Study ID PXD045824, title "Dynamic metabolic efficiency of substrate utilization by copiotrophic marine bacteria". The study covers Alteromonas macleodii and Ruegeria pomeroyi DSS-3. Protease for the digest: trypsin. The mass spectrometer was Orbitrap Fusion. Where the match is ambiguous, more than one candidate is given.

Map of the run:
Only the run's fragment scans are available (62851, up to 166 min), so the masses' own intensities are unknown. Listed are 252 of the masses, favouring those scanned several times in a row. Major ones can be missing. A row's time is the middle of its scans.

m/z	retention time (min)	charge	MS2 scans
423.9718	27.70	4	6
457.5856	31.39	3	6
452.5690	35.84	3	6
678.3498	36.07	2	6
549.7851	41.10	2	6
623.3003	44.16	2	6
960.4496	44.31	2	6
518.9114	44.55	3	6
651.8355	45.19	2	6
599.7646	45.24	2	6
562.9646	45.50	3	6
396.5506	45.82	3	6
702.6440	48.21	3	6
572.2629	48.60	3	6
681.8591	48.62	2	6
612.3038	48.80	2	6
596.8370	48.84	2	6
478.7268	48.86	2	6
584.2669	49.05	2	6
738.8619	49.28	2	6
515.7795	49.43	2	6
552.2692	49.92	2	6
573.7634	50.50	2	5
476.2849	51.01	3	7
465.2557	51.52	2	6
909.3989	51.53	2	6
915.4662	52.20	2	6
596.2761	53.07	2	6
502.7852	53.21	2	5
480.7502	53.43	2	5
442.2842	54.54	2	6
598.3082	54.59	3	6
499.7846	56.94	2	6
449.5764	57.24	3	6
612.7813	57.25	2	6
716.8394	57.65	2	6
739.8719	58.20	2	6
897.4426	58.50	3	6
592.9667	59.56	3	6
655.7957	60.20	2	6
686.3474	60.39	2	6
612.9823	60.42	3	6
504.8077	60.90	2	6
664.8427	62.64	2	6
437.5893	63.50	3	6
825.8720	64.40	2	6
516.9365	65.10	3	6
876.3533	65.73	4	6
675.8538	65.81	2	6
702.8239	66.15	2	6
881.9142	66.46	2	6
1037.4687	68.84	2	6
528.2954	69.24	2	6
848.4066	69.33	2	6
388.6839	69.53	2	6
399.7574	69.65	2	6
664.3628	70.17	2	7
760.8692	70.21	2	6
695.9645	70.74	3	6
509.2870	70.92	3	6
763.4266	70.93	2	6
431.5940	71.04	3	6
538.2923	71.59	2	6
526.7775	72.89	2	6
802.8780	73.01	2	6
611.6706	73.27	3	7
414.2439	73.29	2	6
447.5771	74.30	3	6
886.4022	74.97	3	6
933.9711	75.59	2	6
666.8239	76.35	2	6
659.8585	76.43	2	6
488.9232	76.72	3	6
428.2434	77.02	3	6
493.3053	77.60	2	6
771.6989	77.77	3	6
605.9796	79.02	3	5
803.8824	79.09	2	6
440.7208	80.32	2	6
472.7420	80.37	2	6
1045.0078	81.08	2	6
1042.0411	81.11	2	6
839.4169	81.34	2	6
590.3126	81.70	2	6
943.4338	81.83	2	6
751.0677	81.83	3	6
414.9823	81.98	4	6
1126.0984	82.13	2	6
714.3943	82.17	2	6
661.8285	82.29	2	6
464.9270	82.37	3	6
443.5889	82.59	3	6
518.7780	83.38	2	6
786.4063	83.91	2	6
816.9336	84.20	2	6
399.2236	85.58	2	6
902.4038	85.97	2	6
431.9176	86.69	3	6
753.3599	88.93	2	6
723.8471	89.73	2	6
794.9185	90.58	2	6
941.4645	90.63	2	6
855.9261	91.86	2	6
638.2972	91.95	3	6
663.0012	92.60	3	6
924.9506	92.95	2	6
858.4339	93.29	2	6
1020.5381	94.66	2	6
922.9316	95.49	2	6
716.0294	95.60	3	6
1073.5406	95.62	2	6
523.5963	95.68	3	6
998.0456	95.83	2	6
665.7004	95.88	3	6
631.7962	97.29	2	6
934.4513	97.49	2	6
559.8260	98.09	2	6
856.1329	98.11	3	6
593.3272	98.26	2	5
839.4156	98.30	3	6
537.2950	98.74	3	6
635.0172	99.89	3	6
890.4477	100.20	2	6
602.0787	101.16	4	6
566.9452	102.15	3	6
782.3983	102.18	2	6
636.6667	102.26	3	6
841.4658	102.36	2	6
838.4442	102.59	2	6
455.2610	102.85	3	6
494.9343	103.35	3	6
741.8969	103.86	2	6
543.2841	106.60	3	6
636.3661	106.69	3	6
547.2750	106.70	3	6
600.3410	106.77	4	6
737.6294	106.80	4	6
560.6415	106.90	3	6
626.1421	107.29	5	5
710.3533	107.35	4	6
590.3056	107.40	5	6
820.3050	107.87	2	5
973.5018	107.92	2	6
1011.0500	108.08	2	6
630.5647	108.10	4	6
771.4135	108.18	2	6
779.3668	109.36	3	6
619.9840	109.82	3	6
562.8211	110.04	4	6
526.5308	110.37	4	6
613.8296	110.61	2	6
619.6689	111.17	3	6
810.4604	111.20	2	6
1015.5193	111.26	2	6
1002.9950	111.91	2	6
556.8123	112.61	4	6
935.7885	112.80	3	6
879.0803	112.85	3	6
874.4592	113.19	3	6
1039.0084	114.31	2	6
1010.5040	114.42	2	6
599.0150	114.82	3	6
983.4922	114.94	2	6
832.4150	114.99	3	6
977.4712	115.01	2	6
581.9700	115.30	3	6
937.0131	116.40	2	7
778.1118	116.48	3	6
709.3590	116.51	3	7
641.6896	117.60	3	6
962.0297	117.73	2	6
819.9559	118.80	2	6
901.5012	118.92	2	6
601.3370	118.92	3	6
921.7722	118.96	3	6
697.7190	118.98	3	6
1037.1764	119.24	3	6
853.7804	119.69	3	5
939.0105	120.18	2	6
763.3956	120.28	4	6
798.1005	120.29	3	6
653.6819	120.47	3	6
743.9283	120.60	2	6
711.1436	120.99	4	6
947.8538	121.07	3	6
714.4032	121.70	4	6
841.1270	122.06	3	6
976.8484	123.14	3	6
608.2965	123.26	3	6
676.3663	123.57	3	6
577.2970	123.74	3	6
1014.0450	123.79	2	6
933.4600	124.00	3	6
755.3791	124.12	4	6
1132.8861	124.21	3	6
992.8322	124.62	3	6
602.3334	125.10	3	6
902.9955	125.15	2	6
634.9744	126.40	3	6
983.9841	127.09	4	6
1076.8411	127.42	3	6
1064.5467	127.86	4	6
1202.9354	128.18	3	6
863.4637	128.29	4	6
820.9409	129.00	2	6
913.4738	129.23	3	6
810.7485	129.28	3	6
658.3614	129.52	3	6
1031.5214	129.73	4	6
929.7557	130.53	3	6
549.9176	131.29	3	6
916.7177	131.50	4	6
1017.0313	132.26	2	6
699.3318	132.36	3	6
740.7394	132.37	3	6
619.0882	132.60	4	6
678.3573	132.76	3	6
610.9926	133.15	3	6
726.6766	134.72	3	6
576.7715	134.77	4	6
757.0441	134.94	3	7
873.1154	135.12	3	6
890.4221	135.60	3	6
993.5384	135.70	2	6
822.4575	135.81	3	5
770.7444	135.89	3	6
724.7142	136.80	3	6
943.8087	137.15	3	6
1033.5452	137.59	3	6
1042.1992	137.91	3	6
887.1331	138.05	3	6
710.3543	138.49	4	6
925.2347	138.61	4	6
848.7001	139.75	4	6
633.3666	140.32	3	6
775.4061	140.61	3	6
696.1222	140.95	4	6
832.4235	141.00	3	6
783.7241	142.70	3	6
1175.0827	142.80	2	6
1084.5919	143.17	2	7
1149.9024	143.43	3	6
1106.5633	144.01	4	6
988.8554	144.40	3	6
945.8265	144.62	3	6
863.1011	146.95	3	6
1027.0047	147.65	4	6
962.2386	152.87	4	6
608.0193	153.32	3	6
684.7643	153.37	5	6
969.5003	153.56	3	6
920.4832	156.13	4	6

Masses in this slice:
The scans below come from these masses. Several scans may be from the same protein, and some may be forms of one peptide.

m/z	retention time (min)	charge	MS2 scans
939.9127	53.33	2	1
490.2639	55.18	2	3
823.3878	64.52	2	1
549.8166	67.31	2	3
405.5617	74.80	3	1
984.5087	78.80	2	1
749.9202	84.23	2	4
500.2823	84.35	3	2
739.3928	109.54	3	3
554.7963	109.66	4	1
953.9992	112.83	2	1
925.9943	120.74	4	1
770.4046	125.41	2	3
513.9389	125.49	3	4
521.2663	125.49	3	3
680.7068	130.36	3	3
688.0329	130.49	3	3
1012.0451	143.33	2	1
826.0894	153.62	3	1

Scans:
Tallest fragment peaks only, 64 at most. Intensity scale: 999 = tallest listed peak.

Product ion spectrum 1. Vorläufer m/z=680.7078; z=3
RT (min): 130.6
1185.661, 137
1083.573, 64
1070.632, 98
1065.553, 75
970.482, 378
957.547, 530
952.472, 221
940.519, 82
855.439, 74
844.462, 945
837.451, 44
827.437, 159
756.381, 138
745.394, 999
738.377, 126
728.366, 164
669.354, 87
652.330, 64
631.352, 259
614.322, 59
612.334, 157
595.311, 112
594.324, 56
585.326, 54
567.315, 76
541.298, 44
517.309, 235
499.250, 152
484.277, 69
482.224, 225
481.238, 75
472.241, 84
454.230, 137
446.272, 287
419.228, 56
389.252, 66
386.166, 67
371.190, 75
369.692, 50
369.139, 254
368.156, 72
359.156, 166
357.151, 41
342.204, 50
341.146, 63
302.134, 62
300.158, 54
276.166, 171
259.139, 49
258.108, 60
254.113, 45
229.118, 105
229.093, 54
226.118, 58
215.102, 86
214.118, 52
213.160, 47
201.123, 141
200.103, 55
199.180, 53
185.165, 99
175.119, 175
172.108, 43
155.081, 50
Labelled peaks: 175.119 y1+, 276.166 y2+, 389.252 y3+, 446.272 y4+, 517.309 y5+, 631.352 y6+, 745.394 y7+, 844.462 y8+, 957.547 y9+, 1070.632 y10+, 1185.661 y11+, 200.103 b2+, 386.166 b4+, 499.250 b5+, 612.334 b6+, 669.354 b7+, 756.381 b8+, 970.482 b10+, 1083.573 b11+, 259.139 y2-NH3+, 614.322 y6-NH3+, 728.366 y7-NH3+, 827.437 y8-NH3+, 940.519 y9-NH3+, 254.113 b3-NH3+, 368.156 b4-H2O+, 369.139 b4-NH3+, 481.238 b5-H2O+, 482.224 b5-NH3+, 594.324 b6-H2O+, 595.311 b6-NH3+, 652.330 b7-NH3+, 738.377 b8-H2O+, 837.451 b9-H2O+, 952.472 b10-H2O+, 1065.553 b11-H2O+, 172.108 a2+, 185.165 int. LV-CO, 201.123 int. DL-CO, 213.160 int. LV, 214.118 int. VN, 215.102 int. VD, 229.093 int. NN, 229.118 int. DL, 258.108 int. AAD, 300.158 int. ADL, 302.134 int. SVD, 342.204 int. DLL, 357.151 int. NNAG, 359.156 int. GSVD, 371.190 int. AADL
Ranked matches:
  QAADLLGSVDILVNNAGITR, confident
From: 3-oxoacyl-[acyl-carrier-protein] reductase (fabG, Q5LR56)

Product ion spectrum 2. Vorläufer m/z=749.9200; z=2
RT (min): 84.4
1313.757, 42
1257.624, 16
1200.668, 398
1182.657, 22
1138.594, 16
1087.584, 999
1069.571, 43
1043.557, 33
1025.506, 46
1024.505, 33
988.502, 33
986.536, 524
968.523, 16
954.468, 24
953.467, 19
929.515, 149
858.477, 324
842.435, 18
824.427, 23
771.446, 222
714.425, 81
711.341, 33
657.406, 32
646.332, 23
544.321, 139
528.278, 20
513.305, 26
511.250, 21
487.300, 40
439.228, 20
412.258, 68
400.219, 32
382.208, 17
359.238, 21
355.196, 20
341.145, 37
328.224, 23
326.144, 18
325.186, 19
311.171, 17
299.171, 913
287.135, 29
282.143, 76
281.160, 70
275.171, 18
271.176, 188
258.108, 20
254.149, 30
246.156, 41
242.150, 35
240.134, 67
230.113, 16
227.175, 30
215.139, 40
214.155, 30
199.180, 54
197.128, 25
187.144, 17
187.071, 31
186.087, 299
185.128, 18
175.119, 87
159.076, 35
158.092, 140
Labelled peaks: 175.119 y1+, 246.156 y2+, 359.238 y3+, 487.300 y5+, 544.321 y6+, 657.406 y7+, 714.425 y8+, 771.446 y9+, 858.477 y10+, 929.515 y11+, 986.536 y12+, 1087.584 y13+, 1200.668 y14+, 1313.757 y15+, 186.087 b2+, 299.171 b3+, 412.258 b4+, 513.305 b5+, 842.435 b10+, 1069.571 b13+, 968.523 y12-H2O+, 1182.657 y14-H2O+, 281.160 b3-H2O+, 282.143 b3-NH3+, 824.427 b10-H2O+, 158.092 a2+, 271.176 a3+, 159.076 int. TG, 185.128 int. AL, 187.144 int. IT-CO, 197.128 int. IT-H2O, 199.180 int. LI-CO, 215.139 int. IT, 227.175 int. LI, 230.113 int. TGA, 242.150 int. GAI, 328.224 int. LIT
Ranked matches:
  NALITGASGGIGGAIAR, confident
From: 3-oxoacyl-[acyl-carrier-protein] reductase (fabG, Q5LR56)
Likely also present: DAATIAEIYSTQGR/2 at m/z 748.37, with 187.071 b2+, 258.108 b3+, 711.341 y6+, 953.467 y8+, 1024.505 y9+

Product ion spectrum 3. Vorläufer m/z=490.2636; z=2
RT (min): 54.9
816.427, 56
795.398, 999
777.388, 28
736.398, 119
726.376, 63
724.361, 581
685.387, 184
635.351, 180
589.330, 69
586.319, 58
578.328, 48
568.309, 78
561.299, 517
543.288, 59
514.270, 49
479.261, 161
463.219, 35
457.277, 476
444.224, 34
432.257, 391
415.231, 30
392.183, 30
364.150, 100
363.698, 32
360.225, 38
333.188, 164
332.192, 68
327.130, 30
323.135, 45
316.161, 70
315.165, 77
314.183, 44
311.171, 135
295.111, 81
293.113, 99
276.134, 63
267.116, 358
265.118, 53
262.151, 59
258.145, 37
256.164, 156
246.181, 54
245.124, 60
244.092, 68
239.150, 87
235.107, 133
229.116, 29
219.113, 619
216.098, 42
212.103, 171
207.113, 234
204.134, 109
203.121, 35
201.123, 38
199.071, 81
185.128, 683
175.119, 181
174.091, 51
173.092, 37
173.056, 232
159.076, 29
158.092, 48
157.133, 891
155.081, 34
Labelled peaks: 175.119 y1+, 262.151 y2+, 333.188 y3+, 432.257 y4+, 561.299 y5+, 724.361 y6+, 795.398 y7+, 185.128 b2+, 256.164 b3+, 158.092 y1-NH3+, 245.124 y2-NH3+, 316.161 y3-NH3+, 415.231 y4-NH3+, 543.288 y5-H2O+, 777.388 y7-H2O+, 157.133 a2+, 159.076 int. AS, 201.123 int. EV-CO, 207.113 int. AY-CO, 229.116 int. EV, 235.107 int. AY, 258.145 int. VAS, 265.118 int. YE-CO, 293.113 int. YE, 364.150 int. AYE, 392.183 int. YEV, 463.219 int. AYEV
Ranked matches:
  ALAYEVASR, confident
From: 3-oxoacyl-[acyl-carrier-protein] reductase (fabG, Q5LR56)
Likely also present: YMVEPNVK/2 at m/z 490.25, with 246.181 y2+, 295.111 b2+, 360.225 y3+, 457.277 y4+, 586.319 y5+, 685.387 y6+, 816.427 y7+

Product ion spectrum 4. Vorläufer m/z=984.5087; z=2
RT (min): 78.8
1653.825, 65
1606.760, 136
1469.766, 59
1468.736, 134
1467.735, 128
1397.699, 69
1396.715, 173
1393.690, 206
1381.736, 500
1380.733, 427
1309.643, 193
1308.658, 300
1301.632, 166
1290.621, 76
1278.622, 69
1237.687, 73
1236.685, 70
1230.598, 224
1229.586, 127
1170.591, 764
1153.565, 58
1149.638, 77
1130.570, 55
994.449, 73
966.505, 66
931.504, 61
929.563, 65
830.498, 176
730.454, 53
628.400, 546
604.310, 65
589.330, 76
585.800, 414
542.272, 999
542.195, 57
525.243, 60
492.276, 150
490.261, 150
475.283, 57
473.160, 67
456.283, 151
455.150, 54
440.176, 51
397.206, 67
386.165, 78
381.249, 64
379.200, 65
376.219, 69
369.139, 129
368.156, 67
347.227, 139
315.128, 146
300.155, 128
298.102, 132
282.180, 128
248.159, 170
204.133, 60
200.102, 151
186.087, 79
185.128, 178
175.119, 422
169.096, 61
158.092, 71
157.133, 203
Labelled peaks: 248.159 y2+, 347.227 y3+, 628.400 y6+, 830.498 y8+, 929.563 y9+, 1149.638 y11+, 1236.685 y12+, 1396.715 y13+, 1467.735 y14+, 1653.825 y16+, 185.128 b2+, 456.283 y9-H2O++, 157.133 a2+, 282.180 int. PAL, 300.155 int. TTP, 315.128 int. QGE, 381.249 int. PALV, 386.165 int. QGEA, 1237.687 y12+ 13C, 1468.736 y14+ 13C
Ranked matches:
  AIQGEAC(+57.02)SGYVTTPALVTK as its M+2 isotope, confident
From: Ribose ABC transporter, periplasmic ribose-binding protein (SPOA0256, Q5LKX3)

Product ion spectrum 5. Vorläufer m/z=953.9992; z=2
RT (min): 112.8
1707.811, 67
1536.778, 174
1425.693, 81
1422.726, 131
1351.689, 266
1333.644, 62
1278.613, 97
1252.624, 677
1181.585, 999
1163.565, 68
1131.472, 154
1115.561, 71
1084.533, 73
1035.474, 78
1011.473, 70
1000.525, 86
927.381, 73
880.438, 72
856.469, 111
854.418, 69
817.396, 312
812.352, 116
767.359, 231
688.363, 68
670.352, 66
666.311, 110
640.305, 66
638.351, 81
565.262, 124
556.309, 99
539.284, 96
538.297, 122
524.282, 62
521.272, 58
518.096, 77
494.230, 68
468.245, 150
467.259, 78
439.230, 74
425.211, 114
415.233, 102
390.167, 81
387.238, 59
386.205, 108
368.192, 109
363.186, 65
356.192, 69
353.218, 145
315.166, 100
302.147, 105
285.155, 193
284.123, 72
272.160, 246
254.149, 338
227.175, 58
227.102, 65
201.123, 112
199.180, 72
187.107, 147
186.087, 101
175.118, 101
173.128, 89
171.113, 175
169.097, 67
Labelled peaks: 363.186 y3+, 494.230 y4+, 565.262 y5+, 666.311 y6+, 767.359 y7+, 880.438 y8+, 1084.533 y10+, 1181.585 y11+, 1252.624 y12+, 1351.689 y13+, 1422.726 y14+, 1536.778 y15+, 171.113 b2+, 272.160 b3+, 556.309 b6+, 1163.565 y11-H2O+, 254.149 b3-H2O+, 353.218 b4-H2O+, 467.259 b5-H2O+, 468.245 b5-NH3+, 538.297 b6-H2O+, 539.284 b6-NH3+, 638.351 b7-NH3+, 169.097 int. AP, 173.128 int. TV-CO, 186.087 int. NA, 201.123 int. TV, 285.155 int. VNA, 302.147 int. PGF, 315.166 int. TVN, 356.192 int. NAVA, 386.205 int. TVNA, 415.233 int. PGFI
Ranked matches:
  GITVNAVAPGFITTAMTDK, confident
From: 3-oxoacyl-[acyl-carrier-protein] reductase (fabG, Q5LR56)
Likely also present: DVSYNAADDTFSVDNLGFDGDNTYSR/3 at m/z 953.40, with 175.118 y1+, 425.211 y3+, 640.305 y5+, 812.352 y7+, 927.381 y8+, 1131.472 y10+

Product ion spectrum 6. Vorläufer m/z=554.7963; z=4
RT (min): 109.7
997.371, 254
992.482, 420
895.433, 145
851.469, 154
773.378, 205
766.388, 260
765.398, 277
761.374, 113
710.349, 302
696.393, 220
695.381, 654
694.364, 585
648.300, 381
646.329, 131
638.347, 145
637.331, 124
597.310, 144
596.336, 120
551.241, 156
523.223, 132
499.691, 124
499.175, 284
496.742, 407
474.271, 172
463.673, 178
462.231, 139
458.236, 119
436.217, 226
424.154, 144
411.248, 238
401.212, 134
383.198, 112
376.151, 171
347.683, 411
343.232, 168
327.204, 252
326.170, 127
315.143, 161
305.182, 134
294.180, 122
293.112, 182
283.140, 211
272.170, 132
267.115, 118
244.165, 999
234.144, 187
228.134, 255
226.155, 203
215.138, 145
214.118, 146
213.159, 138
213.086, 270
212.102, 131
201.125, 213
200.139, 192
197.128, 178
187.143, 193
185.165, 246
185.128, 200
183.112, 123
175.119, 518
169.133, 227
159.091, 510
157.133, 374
Labelled peaks: 234.144 y2+, 305.182 y3+, 710.349 y7+, 895.433 y9+, 992.482 y10+, 496.742 y10++, 213.159 b2+, 327.204 b3+, 596.336 b6-H2O+, 696.393 b7-NH3+, 185.165 a2+
Ranked matches:
  IVNISSVVGAIGNPGQGNYAASK, fairly confident
From: 3-oxoacyl-[acyl-carrier-protein] reductase (fabG, Q5LR56)

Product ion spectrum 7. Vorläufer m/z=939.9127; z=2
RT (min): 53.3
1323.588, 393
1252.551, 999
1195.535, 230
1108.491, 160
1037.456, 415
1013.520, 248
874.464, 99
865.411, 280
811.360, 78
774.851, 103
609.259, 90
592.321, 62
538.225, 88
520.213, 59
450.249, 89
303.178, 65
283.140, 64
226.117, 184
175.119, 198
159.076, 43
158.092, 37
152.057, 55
Labelled peaks: 175.119 y1+, 303.178 y2+, 450.249 y3+, 592.321 y5+, 865.411 y8+, 1037.456 y10+, 1108.491 y11+, 1195.535 y12+, 1252.551 y13+, 1323.588 y14+, 774.851 y16++, 159.076 b2+, 158.092 y1-NH3+, 538.225 b6-H2O+, 609.259 b7-H2O+, 226.117 int. PQ, 283.140 int. GPQ
Ranked matches:
  SADGPQAGSAGDGSEAAFQR, confident
From: Ribose ABC transporter, periplasmic ribose-binding protein (SPOA0256, Q5LKX3)

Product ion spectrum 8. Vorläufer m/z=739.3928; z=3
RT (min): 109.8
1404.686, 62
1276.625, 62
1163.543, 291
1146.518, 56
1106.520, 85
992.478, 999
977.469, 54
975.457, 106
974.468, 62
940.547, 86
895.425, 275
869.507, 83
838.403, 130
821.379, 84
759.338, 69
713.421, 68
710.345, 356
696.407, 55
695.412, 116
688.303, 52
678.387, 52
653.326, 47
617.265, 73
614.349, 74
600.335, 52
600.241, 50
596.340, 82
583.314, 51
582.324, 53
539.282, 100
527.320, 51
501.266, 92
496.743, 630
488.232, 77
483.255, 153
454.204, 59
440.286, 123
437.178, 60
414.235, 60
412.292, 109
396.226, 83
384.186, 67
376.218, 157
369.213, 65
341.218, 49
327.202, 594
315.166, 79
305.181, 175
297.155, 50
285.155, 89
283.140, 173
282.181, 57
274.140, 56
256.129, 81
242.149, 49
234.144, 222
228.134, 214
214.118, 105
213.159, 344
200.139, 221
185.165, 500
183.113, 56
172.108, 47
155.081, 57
Same neutral mass as scan 6, in a different charge state and at about the same time. Shared peaks include scan 6's b2+, b3+, y2+, y3+, y7+, y9+, y10+ and y10++.
Labelled peaks: 234.144 y2+, 305.181 y3+, 376.218 y4+, 539.282 y5+, 653.326 y6+, 710.345 y7+, 838.403 y8+, 895.425 y9+, 992.478 y10+, 496.743 y10++, 1106.520 y11+, 1163.543 y12+, 1276.625 y13+, 1404.686 y15+, 213.159 b2+, 327.202 b3+, 440.286 b4+, 527.320 b5+, 614.349 b6+, 713.421 b7+, 869.507 b9+, 940.547 b10+, 821.379 y8-NH3+, 974.468 y10-H2O+, 975.457 y10-NH3+, 488.232 y10-NH3++, 1146.518 y12-NH3+, 596.340 b6-H2O+, 695.412 b7-H2O+, 185.165 a2+, 412.292 a4+, 155.081 int. PG, 200.139 int. NI-CO, 214.118 int. VN, 228.134 int. NI, 242.149 int. GAI, 256.129 int. SSV-H2O, 274.140 int. SSV, 283.140 int. PGQ, 285.155 int. IGN, 297.155 int. NIS-H2O, 315.166 int. NIS, 341.218 int. VGAI, 414.235 int. VNIS, 454.204 int. PGQGN, 617.265 int. PGQGNY
Ranked matches:
  IVNISSVVGAIGNPGQGNYAASK, confident
From: 3-oxoacyl-[acyl-carrier-protein] reductase (fabG, Q5LR56)

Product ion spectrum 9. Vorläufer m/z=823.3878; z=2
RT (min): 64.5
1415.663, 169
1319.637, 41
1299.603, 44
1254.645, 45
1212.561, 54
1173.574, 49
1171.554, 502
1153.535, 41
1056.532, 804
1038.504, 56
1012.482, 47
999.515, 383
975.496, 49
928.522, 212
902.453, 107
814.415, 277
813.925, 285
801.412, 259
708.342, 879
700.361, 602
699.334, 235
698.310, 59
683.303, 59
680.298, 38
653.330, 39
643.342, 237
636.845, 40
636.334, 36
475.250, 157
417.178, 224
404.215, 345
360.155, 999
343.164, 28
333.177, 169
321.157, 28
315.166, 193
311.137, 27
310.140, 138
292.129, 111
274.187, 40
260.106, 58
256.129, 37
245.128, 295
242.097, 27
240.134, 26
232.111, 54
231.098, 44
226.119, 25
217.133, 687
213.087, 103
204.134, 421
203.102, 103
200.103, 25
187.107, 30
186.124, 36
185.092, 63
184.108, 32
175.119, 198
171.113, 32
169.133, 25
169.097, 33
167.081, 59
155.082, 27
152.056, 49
Labelled peaks: 204.134 y2+, 333.177 y3+, 404.215 y4+, 475.250 y5+, 643.342 y7+, 700.361 y8+, 801.412 y9+, 902.453 y10+, 999.515 y11+, 1056.532 y12+, 1171.554 y13+, 1415.663 y15+, 708.342 y15++, 231.098 b2+, 186.124 y2-H2O+, 187.107 y2-NH3+, 315.166 y3-H2O+, 699.334 y15-H2O++, 213.087 b2-H2O+, 310.140 b3-H2O+, 203.102 a2+, 155.082 int. GP, 169.097 int. PA, 217.133 int. PF-CO, 226.119 int. GPA, 240.134 int. PAA, 245.128 int. PF, 256.129 int. GPT, 343.164 int. AAAE, 360.155 int. PFD, 417.178 int. PFDG
Ranked matches:
  ETPFDGPTTGPAAAEGK, confident
From: Ribose ABC transporter, periplasmic ribose-binding protein (SPOA0256, Q5LKX3)

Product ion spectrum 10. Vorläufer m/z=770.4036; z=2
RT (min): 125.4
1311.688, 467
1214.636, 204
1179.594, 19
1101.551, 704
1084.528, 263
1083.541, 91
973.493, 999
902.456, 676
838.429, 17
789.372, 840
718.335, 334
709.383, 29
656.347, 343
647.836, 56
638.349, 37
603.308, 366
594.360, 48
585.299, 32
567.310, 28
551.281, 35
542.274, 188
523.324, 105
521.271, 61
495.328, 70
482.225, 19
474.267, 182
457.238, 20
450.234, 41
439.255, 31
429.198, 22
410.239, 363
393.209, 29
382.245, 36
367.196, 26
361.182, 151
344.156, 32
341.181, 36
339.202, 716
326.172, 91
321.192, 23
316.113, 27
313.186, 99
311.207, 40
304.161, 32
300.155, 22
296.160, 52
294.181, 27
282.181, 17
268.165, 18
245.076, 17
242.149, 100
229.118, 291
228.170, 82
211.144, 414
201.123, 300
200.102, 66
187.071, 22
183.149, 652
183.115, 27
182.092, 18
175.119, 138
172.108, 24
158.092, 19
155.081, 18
Labelled peaks: 175.119 y1+, 304.161 y2+, 361.182 y3+, 474.267 y4+, 603.308 y5+, 718.335 y6+, 789.372 y7+, 902.456 y8+, 973.493 y9+, 1101.551 y10+, 551.281 y10++, 1214.636 y11+, 1311.688 y12+, 656.347 y12++, 229.118 b2+, 326.172 b3+, 439.255 b4+, 567.310 b5+, 638.349 b6+, 158.092 y1-NH3+, 344.156 y3-NH3+, 457.238 y4-NH3+, 585.299 y5-H2O+, 1083.541 y10-H2O+, 1084.528 y10-NH3+, 542.274 y10-H2O++, 647.836 y12-NH3++, 201.123 a2+, 172.108 int. QA-CO, 183.149 int. PL-CO, 187.071 int. AD, 200.102 int. QA, 211.144 int. PL, 242.149 int. LQ, 245.076 int. DE, 300.155 int. LAD, 313.186 int. LQA, 316.113 int. ADE, 339.202 int. PLQ, 410.239 int. PLQA, 429.198 int. LADE, 523.324 int. PLQAL, 594.360 int. PLQALA
Ranked matches:
  VEPLQALADELGER, confident
From: 3-oxoacyl-[acyl-carrier-protein] reductase (fabG, Q5LR56)

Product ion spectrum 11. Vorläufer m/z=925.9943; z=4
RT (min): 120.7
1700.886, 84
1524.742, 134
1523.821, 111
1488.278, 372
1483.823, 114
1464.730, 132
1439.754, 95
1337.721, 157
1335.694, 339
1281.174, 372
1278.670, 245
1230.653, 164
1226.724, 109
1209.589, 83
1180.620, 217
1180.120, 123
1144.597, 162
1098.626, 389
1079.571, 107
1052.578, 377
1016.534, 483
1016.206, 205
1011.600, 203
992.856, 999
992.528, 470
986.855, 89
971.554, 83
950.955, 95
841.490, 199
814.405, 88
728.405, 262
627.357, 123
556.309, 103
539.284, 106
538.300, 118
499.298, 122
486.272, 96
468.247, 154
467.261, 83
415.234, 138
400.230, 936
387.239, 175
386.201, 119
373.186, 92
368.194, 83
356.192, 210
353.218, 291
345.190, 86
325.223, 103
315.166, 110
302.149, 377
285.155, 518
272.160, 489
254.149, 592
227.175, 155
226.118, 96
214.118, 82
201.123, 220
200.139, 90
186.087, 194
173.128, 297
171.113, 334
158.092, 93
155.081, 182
Against scan 5, the neutral mass is about 1793.96 Da heavier. Shared peaks include scan 5's b2+, b3+ and b6+.
Labelled peaks: 400.230 y4+, 499.298 y5+, 627.357 y6+, 728.405 y7+, 841.490 y8+, 1011.600 y10+, 1098.626 y11+, 1226.724 y12+, 1483.823 y14+, 1144.597 y21++, 1180.120 y22++, 1230.653 y23++, 1281.174 y24++, 1337.721 y25++, 1439.754 y27++, 1488.278 y28++, 992.528 y28+++, 1016.206 y29+++, 171.113 b2+, 272.160 b3+, 556.309 b6+, 158.092 y1-NH3+, 356.192 y7-NH3++, 254.149 b3-H2O+, 353.218 b4-H2O+, 467.261 b5-H2O+, 468.247 b5-NH3+, 538.300 b6-H2O+, 539.284 b6-NH3+, 155.081 int. PG, 173.128 int. TV-CO, 186.087 int. NA, 201.123 int. TV, 214.118 int. VN, 226.118 int. APG, 227.175 int. LL, 285.155 int. VNA, 302.149 int. PGF, 315.166 int. TVN, 368.194 int. EQK-H2O, 373.186 int. APGF, 386.201 int. EQK, 415.234 int. PGFI, 992.856 y28+++ 13C, 1016.534 y29+++ 13C, 1180.620 y22++ 13C
Ranked matches:
  GITVNAVAPGFITTAMTDKLTDEQKSGLLTQVPAGR, confident
From: 3-oxoacyl-[acyl-carrier-protein] reductase (fabG, Q5LR56)

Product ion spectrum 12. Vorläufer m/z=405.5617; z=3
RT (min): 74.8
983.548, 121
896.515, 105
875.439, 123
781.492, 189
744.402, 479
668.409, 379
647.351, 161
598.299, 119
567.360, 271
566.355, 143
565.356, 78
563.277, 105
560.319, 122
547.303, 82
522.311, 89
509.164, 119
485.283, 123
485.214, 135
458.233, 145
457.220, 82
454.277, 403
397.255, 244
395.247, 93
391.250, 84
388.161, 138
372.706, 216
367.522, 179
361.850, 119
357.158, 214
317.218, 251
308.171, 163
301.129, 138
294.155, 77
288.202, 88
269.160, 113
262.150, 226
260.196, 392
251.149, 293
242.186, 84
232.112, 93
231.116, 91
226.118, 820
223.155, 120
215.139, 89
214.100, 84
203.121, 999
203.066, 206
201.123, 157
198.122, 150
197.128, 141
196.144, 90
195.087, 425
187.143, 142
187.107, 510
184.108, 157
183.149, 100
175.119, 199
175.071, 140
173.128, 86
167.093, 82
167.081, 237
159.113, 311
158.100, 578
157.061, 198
Labelled peaks: 260.196 y2+, 317.218 y3+, 159.113 y3++, 454.277 y4+, 567.360 y5+, 668.409 y6+, 781.492 y7+, 391.250 y7++, 896.515 y8+, 983.548 y9+, 231.116 b2+, 242.186 y2-H2O+, 203.121 a2+, 308.171 int. LHG
Ranked matches:
  MVSDLTLHGLK as its M+1 isotope, confident
From: Transcriptional regulator, TetR family (SPO0743, Q5LVF9)

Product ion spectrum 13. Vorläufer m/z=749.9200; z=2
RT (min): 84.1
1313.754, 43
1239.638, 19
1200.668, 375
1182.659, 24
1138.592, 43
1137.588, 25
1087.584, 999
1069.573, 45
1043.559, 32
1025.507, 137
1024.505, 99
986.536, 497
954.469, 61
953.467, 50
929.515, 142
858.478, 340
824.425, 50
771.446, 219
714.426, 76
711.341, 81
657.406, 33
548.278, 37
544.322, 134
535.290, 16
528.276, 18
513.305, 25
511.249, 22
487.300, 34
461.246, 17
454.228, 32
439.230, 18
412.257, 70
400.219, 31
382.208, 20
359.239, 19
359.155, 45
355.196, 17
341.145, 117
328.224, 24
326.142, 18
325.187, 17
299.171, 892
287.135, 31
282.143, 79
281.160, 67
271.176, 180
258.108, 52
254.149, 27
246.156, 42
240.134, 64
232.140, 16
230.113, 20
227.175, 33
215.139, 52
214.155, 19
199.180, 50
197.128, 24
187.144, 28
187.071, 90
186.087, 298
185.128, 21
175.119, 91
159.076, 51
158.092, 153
The same precursor as scan 2 and at about the same time. Recurring here: scan 2's y8+, y9+, y10+, y11+, y12+, y13+, y14+ and y15+.
Labelled peaks: 175.119 y1+, 246.156 y2+, 359.239 y3+, 487.300 y5+, 544.322 y6+, 657.406 y7+, 714.426 y8+, 771.446 y9+, 858.478 y10+, 929.515 y11+, 986.536 y12+, 1087.584 y13+, 1200.668 y14+, 1313.754 y15+, 186.087 b2+, 299.171 b3+, 412.257 b4+, 513.305 b5+, 535.290 y13-H2O++, 1182.659 y14-H2O+, 281.160 b3-H2O+, 282.143 b3-NH3+, 824.425 b10-H2O+, 158.092 a2+, 271.176 a3+, 159.076 int. TG, 185.128 int. AL, 187.144 int. IT-CO, 197.128 int. IT-H2O, 199.180 int. LI-CO, 215.139 int. IT, 227.175 int. LI, 230.113 int. TGA, 328.224 int. LIT
Ranked matches:
  NALITGASGGIGGAIAR, confident
From: 3-oxoacyl-[acyl-carrier-protein] reductase (fabG, Q5LR56)
Likely also present: DAATIAEIYSTQGR/2 at m/z 748.37, with 187.071 b2+, 232.140 y2+, 258.108 b3+, 359.155 b4+, 461.246 y4+, 548.278 y5+, 711.341 y6+, 953.467 y8+, 1024.505 y9+, 1137.588 y10+

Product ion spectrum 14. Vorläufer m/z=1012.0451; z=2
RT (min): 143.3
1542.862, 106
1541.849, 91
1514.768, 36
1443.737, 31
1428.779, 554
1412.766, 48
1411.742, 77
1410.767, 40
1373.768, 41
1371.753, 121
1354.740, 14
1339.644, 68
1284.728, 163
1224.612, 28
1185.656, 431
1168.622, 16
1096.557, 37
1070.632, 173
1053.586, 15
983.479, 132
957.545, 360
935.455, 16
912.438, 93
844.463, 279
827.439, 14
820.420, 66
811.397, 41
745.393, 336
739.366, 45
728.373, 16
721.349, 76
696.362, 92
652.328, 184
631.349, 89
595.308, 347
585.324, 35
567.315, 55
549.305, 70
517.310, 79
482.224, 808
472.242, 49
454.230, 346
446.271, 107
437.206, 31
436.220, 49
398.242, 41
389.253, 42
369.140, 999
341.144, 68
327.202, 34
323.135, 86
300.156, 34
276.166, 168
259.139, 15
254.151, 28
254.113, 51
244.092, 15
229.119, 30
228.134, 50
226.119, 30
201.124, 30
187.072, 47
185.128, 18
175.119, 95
Against scan 1, this peptide measures about 17.03 Da lighter. The peaks in common include scan 1's y4+, y5+, y6+, y7+, y8+, y9+, y10+ and y11+. Shifted by that mass: scan 1's b4+ to 369.140, b5+ to 482.224, b6+ to 595.308, b7+ to 652.328, b8+ to 739.366.
Labelled peaks: 175.119 y1+, 276.166 y2+, 389.253 y3+, 446.271 y4+, 517.310 y5+, 631.349 y6+, 745.393 y7+, 844.463 y8+, 957.545 y9+, 1070.632 y10+, 1185.656 y11+, 1284.728 y12+, 1371.753 y13+, 1428.779 y14+, 254.113 b3+, 369.140 b4+, 482.224 b5+, 595.308 b6+, 652.328 b7+, 739.366 b8+, 259.139 y2-NH3+, 728.373 y7-NH3+, 827.439 y8-NH3+, 1168.622 y11-NH3+, 1354.740 y13-NH3+, 1410.767 y14-H2O+, 1411.742 y14-NH3+, 721.349 b8-H2O+, 820.420 b9-H2O+, 935.455 b10-H2O+, 226.119 a3+, 341.144 a4+, 454.230 a5+, 567.315 a6+, 187.072 int. AD, 201.124 int. DL-CO, 229.119 int. DL, 300.156 int. ADL, 327.202 int. LVN
Ranked matches:
  (-17.03)-QAADLLGSVDILVNNAGITR, confident
From: 3-oxoacyl-[acyl-carrier-protein] reductase (fabG, Q5LR56)

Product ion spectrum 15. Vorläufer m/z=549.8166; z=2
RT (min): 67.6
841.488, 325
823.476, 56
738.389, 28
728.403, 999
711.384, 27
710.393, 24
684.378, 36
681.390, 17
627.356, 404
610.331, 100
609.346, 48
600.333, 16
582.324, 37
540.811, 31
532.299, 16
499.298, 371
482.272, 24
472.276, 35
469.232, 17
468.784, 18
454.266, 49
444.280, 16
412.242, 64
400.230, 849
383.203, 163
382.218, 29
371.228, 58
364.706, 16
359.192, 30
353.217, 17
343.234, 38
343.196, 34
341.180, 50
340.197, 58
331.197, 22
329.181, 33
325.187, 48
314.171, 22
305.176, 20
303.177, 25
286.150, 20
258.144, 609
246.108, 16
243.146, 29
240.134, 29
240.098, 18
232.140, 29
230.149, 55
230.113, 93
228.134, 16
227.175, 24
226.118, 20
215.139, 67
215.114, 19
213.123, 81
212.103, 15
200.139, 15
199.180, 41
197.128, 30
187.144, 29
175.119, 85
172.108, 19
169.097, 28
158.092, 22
Relative to scan 11, this peptide measures about 2602.33 Da lighter. Recurring here: scan 11's y4+, y5+, y6+, y7+ and y8+.
Labelled peaks: 175.119 y1+, 232.140 y2+, 303.177 y3+, 400.230 y4+, 499.298 y5+, 627.356 y6+, 728.403 y7+, 364.706 y7++, 841.488 y8+, 258.144 b3+, 371.228 b4+, 472.276 b5+, 600.333 b6+, 158.092 y1-NH3+, 215.114 y2-NH3+, 286.150 y3-NH3+, 382.218 y4-H2O+, 383.203 y4-NH3+, 482.272 y5-NH3+, 610.331 y6-NH3+, 710.393 y7-H2O+, 711.384 y7-NH3+, 823.476 y8-H2O+, 412.242 y8-H2O++, 468.784 y9-H2O++, 240.134 b3-H2O+, 353.217 b4-H2O+, 454.266 b5-H2O+, 582.324 b6-H2O+, 681.390 b7-H2O+, 230.149 a3+, 343.234 a4+, 444.280 a5+, 540.811 prec-H2O++, 169.097 int. PA, 187.144 int. LT-CO, 197.128 int. VP, 199.180 int. LL-CO, 200.139 int. QV-CO, 212.103 int. TQ-H2O, 215.139 int. LT, 226.118 int. PAG, 227.175 int. LL, 228.134 int. QV, 230.113 int. TQ, 325.187 int. QVP, 329.181 int. TQV, 343.196 int. LTQ
Ranked matches:
  SGLLTQVPAGR, confident
From: 3-oxoacyl-[acyl-carrier-protein] reductase (fabG, Q5LR56)

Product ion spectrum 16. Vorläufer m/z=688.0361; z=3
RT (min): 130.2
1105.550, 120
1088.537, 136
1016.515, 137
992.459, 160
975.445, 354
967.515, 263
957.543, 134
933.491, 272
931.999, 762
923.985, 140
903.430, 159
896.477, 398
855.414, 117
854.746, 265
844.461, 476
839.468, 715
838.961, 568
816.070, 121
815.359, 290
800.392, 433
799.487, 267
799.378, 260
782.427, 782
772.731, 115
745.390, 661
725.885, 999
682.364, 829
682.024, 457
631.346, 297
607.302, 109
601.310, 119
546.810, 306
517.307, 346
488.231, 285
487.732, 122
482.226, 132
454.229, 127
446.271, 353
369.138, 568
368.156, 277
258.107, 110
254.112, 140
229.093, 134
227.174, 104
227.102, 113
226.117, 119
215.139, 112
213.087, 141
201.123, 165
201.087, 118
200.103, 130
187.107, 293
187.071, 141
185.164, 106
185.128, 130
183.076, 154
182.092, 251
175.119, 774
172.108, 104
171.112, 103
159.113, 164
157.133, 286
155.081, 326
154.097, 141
Compared with scan 1, this peptide measures about 21.98 Da heavier. The peaks in common include scan 1's b2+, y1+, y4+, y5+, y6+, y7+, y8+ and y9+. Shifted by that mass: that scan's b10+ to 992.459, b11+ to 1105.550.
Labelled peaks: 175.119 y1+, 446.271 y4+, 517.307 y5+, 631.346 y6+, 745.390 y7+, 844.461 y8+, 957.543 y9+, 725.885 y14++, 782.427 y15++, 838.961 y16++, 896.477 y17++, 931.999 y18++, 967.515 y19++, 200.103 b2+, 992.459 b10+, 1105.550 b11+, 182.092 b2-H2O+, 183.076 b2-NH3+, 254.112 b3-NH3+, 368.156 b4-H2O+, 369.138 b4-NH3+, 482.226 b5-NH3+, 975.445 b10-NH3+, 172.108 a2+, 682.024 prec-H2O+++, 682.364 prec-NH3+++, 159.113 int. SV-CO, 171.112 int. LG, 187.071 int. AD, 187.107 int. SV, 215.139 int. IT, 227.174 int. LL, 229.093 int. NN, 258.107 int. AAD, 839.468 y16++ 13C
Ranked matches:
  QAADLLGSVDILVNNAGITR, carrying a sodium ion in place of a proton (+21.982 Da) at an undetermined site, fairly confident
From: 3-oxoacyl-[acyl-carrier-protein] reductase (fabG, Q5LR56)

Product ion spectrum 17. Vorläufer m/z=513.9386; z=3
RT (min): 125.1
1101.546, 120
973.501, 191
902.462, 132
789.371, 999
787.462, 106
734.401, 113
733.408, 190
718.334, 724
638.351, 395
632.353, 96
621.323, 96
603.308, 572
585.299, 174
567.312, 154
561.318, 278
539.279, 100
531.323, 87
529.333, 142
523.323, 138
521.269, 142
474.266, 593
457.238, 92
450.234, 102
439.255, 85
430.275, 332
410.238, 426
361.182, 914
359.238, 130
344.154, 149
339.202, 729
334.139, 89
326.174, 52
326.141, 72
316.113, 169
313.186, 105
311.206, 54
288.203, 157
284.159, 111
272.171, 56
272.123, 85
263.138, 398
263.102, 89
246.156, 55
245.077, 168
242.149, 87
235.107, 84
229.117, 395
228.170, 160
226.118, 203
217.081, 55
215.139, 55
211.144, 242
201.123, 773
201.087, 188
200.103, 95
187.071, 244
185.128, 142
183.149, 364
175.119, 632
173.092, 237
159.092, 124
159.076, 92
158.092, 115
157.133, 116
Same neutral mass as scan 10, at another charge and at about the same time. Recurring here: that scan's y3+, y4+, y5+, y6+, y7+, y8+, y9+ and y10+.
Labelled peaks: 175.119 y1+, 361.182 y3+, 474.266 y4+, 603.308 y5+, 718.334 y6+, 789.371 y7+, 902.462 y8+, 973.501 y9+, 1101.546 y10+, 229.117 b2+, 326.174 b3+, 439.255 b4+, 567.312 b5+, 638.351 b6+, 158.092 y1-NH3+, 344.154 y3-NH3+, 457.238 y4-NH3+, 585.299 y5-H2O+, 621.323 b6-NH3+, 734.401 b7-NH3+, 201.123 a2+, 157.133 int. AL-CO, 159.076 int. AD-CO, 183.149 int. PL-CO, 185.128 int. AL, 187.071 int. AD, 200.103 int. QA, 211.144 int. PL, 217.081 int. DE-CO, 242.149 int. LQ, 245.077 int. DE, 313.186 int. LQA, 339.202 int. PLQ, 410.238 int. PLQA, 523.323 int. PLQAL
Ranked matches:
  VEPLQALADELGER, confident
From: 3-oxoacyl-[acyl-carrier-protein] reductase (fabG, Q5LR56)
Likely also present: AEDFAAAMTAMAALR/3 at m/z 513.91, with 201.087 b2+, 288.203 y2+, 316.113 b3+, 359.238 y3+, 430.275 y4+, 561.318 y5+, 632.353 y6+

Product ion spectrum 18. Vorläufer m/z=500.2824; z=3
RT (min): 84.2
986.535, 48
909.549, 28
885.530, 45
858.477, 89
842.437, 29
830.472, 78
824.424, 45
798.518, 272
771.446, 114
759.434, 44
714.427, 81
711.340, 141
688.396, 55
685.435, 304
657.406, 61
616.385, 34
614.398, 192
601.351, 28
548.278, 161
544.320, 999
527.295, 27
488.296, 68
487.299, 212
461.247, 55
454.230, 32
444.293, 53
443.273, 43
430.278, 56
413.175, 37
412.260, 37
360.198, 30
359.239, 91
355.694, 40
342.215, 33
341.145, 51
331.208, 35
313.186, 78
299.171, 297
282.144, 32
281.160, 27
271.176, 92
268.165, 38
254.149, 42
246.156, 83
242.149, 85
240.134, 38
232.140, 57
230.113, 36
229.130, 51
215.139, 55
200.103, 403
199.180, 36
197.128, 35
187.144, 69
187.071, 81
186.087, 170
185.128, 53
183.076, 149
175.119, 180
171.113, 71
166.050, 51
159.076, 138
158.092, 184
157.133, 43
Same neutral mass as scan 2, in a different charge state and at about the same time. Shared peaks include scan 2's y3+, y5+, y6+, y7+, y8+, y9+, y10+ and y12+.
Labelled peaks: 175.119 y1+, 246.156 y2+, 359.239 y3+, 430.278 y4+, 487.299 y5+, 544.320 y6+, 657.406 y7+, 714.427 y8+, 771.446 y9+, 858.477 y10+, 986.535 y12+, 186.087 b2+, 299.171 b3+, 842.437 b10+, 229.130 y2-NH3+, 342.215 y3-NH3+, 527.295 y6-NH3+, 281.160 b3-H2O+, 282.144 b3-NH3+, 824.424 b10-H2O+, 158.092 a2+, 271.176 a3+, 157.133 int. AL-CO, 159.076 int. TG, 171.113 int. GI, 185.128 int. AL, 187.144 int. IT-CO, 197.128 int. IT-H2O, 215.139 int. IT, 230.113 int. TGA, 242.149 int. GAI
Ranked matches:
  NALITGASGGIGGAIAR, confident
From: 3-oxoacyl-[acyl-carrier-protein] reductase (fabG, Q5LR56)
Likely also present: AQIAGLLVGR/2 at m/z 499.31, with 200.103 b2+, 232.140 y2+, 313.186 b3+, 331.208 y3+, 444.293 y4+, 614.398 y6+, 685.435 y7+, 798.518 y8+

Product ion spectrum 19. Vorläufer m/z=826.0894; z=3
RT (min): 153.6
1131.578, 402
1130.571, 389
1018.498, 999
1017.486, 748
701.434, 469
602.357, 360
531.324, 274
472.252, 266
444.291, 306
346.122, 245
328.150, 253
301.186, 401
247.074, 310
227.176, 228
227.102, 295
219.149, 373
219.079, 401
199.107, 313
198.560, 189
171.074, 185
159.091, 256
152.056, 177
Labelled peaks: 301.186 y3+, 472.252 y5+, 1017.486 y10+, 247.074 b2+, 219.079 a2+, 328.150 int. PET
Ranked matches:
  DMIGFLSNILNGIAPETFAGNPGK, tentative
From: Transcriptional regulator, TetR family (SPO0743, Q5LVF9), if the peptide is right

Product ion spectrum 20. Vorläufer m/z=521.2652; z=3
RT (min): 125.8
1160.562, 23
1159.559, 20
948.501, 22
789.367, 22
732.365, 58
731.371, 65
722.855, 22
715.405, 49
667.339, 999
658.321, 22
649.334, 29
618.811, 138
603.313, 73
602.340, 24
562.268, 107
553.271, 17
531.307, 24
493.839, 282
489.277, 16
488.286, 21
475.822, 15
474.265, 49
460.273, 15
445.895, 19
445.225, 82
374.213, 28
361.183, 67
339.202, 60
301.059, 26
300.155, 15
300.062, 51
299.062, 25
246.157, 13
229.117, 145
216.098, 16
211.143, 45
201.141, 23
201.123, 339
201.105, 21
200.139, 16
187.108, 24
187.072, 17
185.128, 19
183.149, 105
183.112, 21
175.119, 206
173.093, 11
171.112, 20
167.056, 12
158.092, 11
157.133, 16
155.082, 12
Relative to scan 17, this peptide measures about 21.98 Da heavier. The peaks in common include scan 17's b2+, y1+, y3+, y4+ and y5+.
Labelled peaks: 175.119 y1+, 361.183 y3+, 474.265 y4+, 603.313 y5+, 562.268 y10++, 618.811 y11++, 667.339 y12++, 445.225 y12+++, 229.117 b2+, 158.092 y1-NH3+, 553.271 y10-H2O++, 722.855 y13-H2O++, 201.123 a2+, 157.133 int. AL-CO, 171.112 int. LG, 183.149 int. PL-CO, 185.128 int. AL, 187.072 int. GE, 211.143 int. PL, 300.155 int. ELG, 339.202 int. PLQ
Ranked matches:
  VEPLQALADELGER plus a sodium ion in place of a proton (+21.982 Da), site not determined, fairly confident
From: 3-oxoacyl-[acyl-carrier-protein] reductase (fabG, Q5LR56)

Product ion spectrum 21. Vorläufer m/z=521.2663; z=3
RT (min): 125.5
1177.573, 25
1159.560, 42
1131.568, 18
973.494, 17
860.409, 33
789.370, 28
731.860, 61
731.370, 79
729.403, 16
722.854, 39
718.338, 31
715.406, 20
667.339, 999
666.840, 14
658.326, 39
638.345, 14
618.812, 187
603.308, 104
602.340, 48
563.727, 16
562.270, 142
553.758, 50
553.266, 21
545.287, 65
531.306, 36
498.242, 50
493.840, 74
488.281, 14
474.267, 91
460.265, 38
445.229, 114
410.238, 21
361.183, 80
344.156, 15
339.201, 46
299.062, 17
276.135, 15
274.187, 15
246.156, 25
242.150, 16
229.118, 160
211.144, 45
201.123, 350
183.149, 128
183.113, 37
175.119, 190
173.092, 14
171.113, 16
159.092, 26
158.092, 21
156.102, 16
Same neutral mass and time as scan 20, whose b2+, y3+, y4+, y5+, y10++, y11++, y12++ and y12+++ recur. So it is probably the same peptide, although on its own this scan gives no match.
Labelled peaks: no ion series assigned
Ranked matches: unidentified

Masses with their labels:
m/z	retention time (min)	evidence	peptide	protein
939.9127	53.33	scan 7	SADGPQAGSAGDGSEAAFQR	Ribose ABC transporter, periplasmic ribose-binding protein (Q5LKX3)
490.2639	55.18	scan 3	ALAYEVASR	fabG
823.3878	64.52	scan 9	ETPFDGPTTGPAAAEGK	Ribose ABC transporter, periplasmic ribose-binding protein (Q5LKX3)
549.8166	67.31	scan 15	SGLLTQVPAGR	fabG
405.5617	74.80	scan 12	MVSDLTLHGLK as its M+1 isotope	Transcriptional regulator, TetR family (Q5LVF9)
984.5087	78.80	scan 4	AIQGEAC(+57.02)SGYVTTPALVTK as its M+2 isotope	Ribose ABC transporter, periplasmic ribose-binding protein (Q5LKX3)
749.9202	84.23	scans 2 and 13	NALITGASGGIGGAIAR	fabG
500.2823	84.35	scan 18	NALITGASGGIGGAIAR	fabG
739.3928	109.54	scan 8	IVNISSVVGAIGNPGQGNYAASK	fabG
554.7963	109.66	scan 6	IVNISSVVGAIGNPGQGNYAASK	fabG
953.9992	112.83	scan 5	GITVNAVAPGFITTAMTDK	fabG
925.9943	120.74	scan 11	GITVNAVAPGFITTAMTDKLTDEQKSGLLTQVPAGR	fabG
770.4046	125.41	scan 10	VEPLQALADELGER	fabG
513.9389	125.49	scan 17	VEPLQALADELGER	fabG
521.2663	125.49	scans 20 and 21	VEPLQALADELGER and a sodium ion in place of a proton (+21.982 Da), position not fixed by the fragments	fabG
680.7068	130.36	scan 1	QAADLLGSVDILVNNAGITR	fabG
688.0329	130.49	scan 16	QAADLLGSVDILVNNAGITR plus a sodium ion in place of a proton (+21.982 Da), site not determined	fabG
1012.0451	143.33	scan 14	(-17.03)-QAADLLGSVDILVNNAGITR	fabG
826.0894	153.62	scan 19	DMIGFLSNILNGIAPETFAGNPGK (uncertain)	Transcriptional regulator, TetR family (Q5LVF9), if the peptide is right

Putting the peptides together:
- Scans 1, 2, 3, 5, 6, 8, 10, 11, 13, 14, 15, 16, 17, 18 and 20: 8 peptides of 3-oxoacyl-[acyl-carrier-protein] reductase (fabG, Q5LR56). These scans cover residues 8-24, 40-53, 73-92, 134-156 and 165-209 of its 245 residues.
- Scans 4, 7 and 9: 3 peptides of Ribose ABC transporter, periplasmic ribose-binding protein (SPOA0256, Q5LKX3). These scans cover residues 25-41, 254-273 and 302-320 of its 348 residues.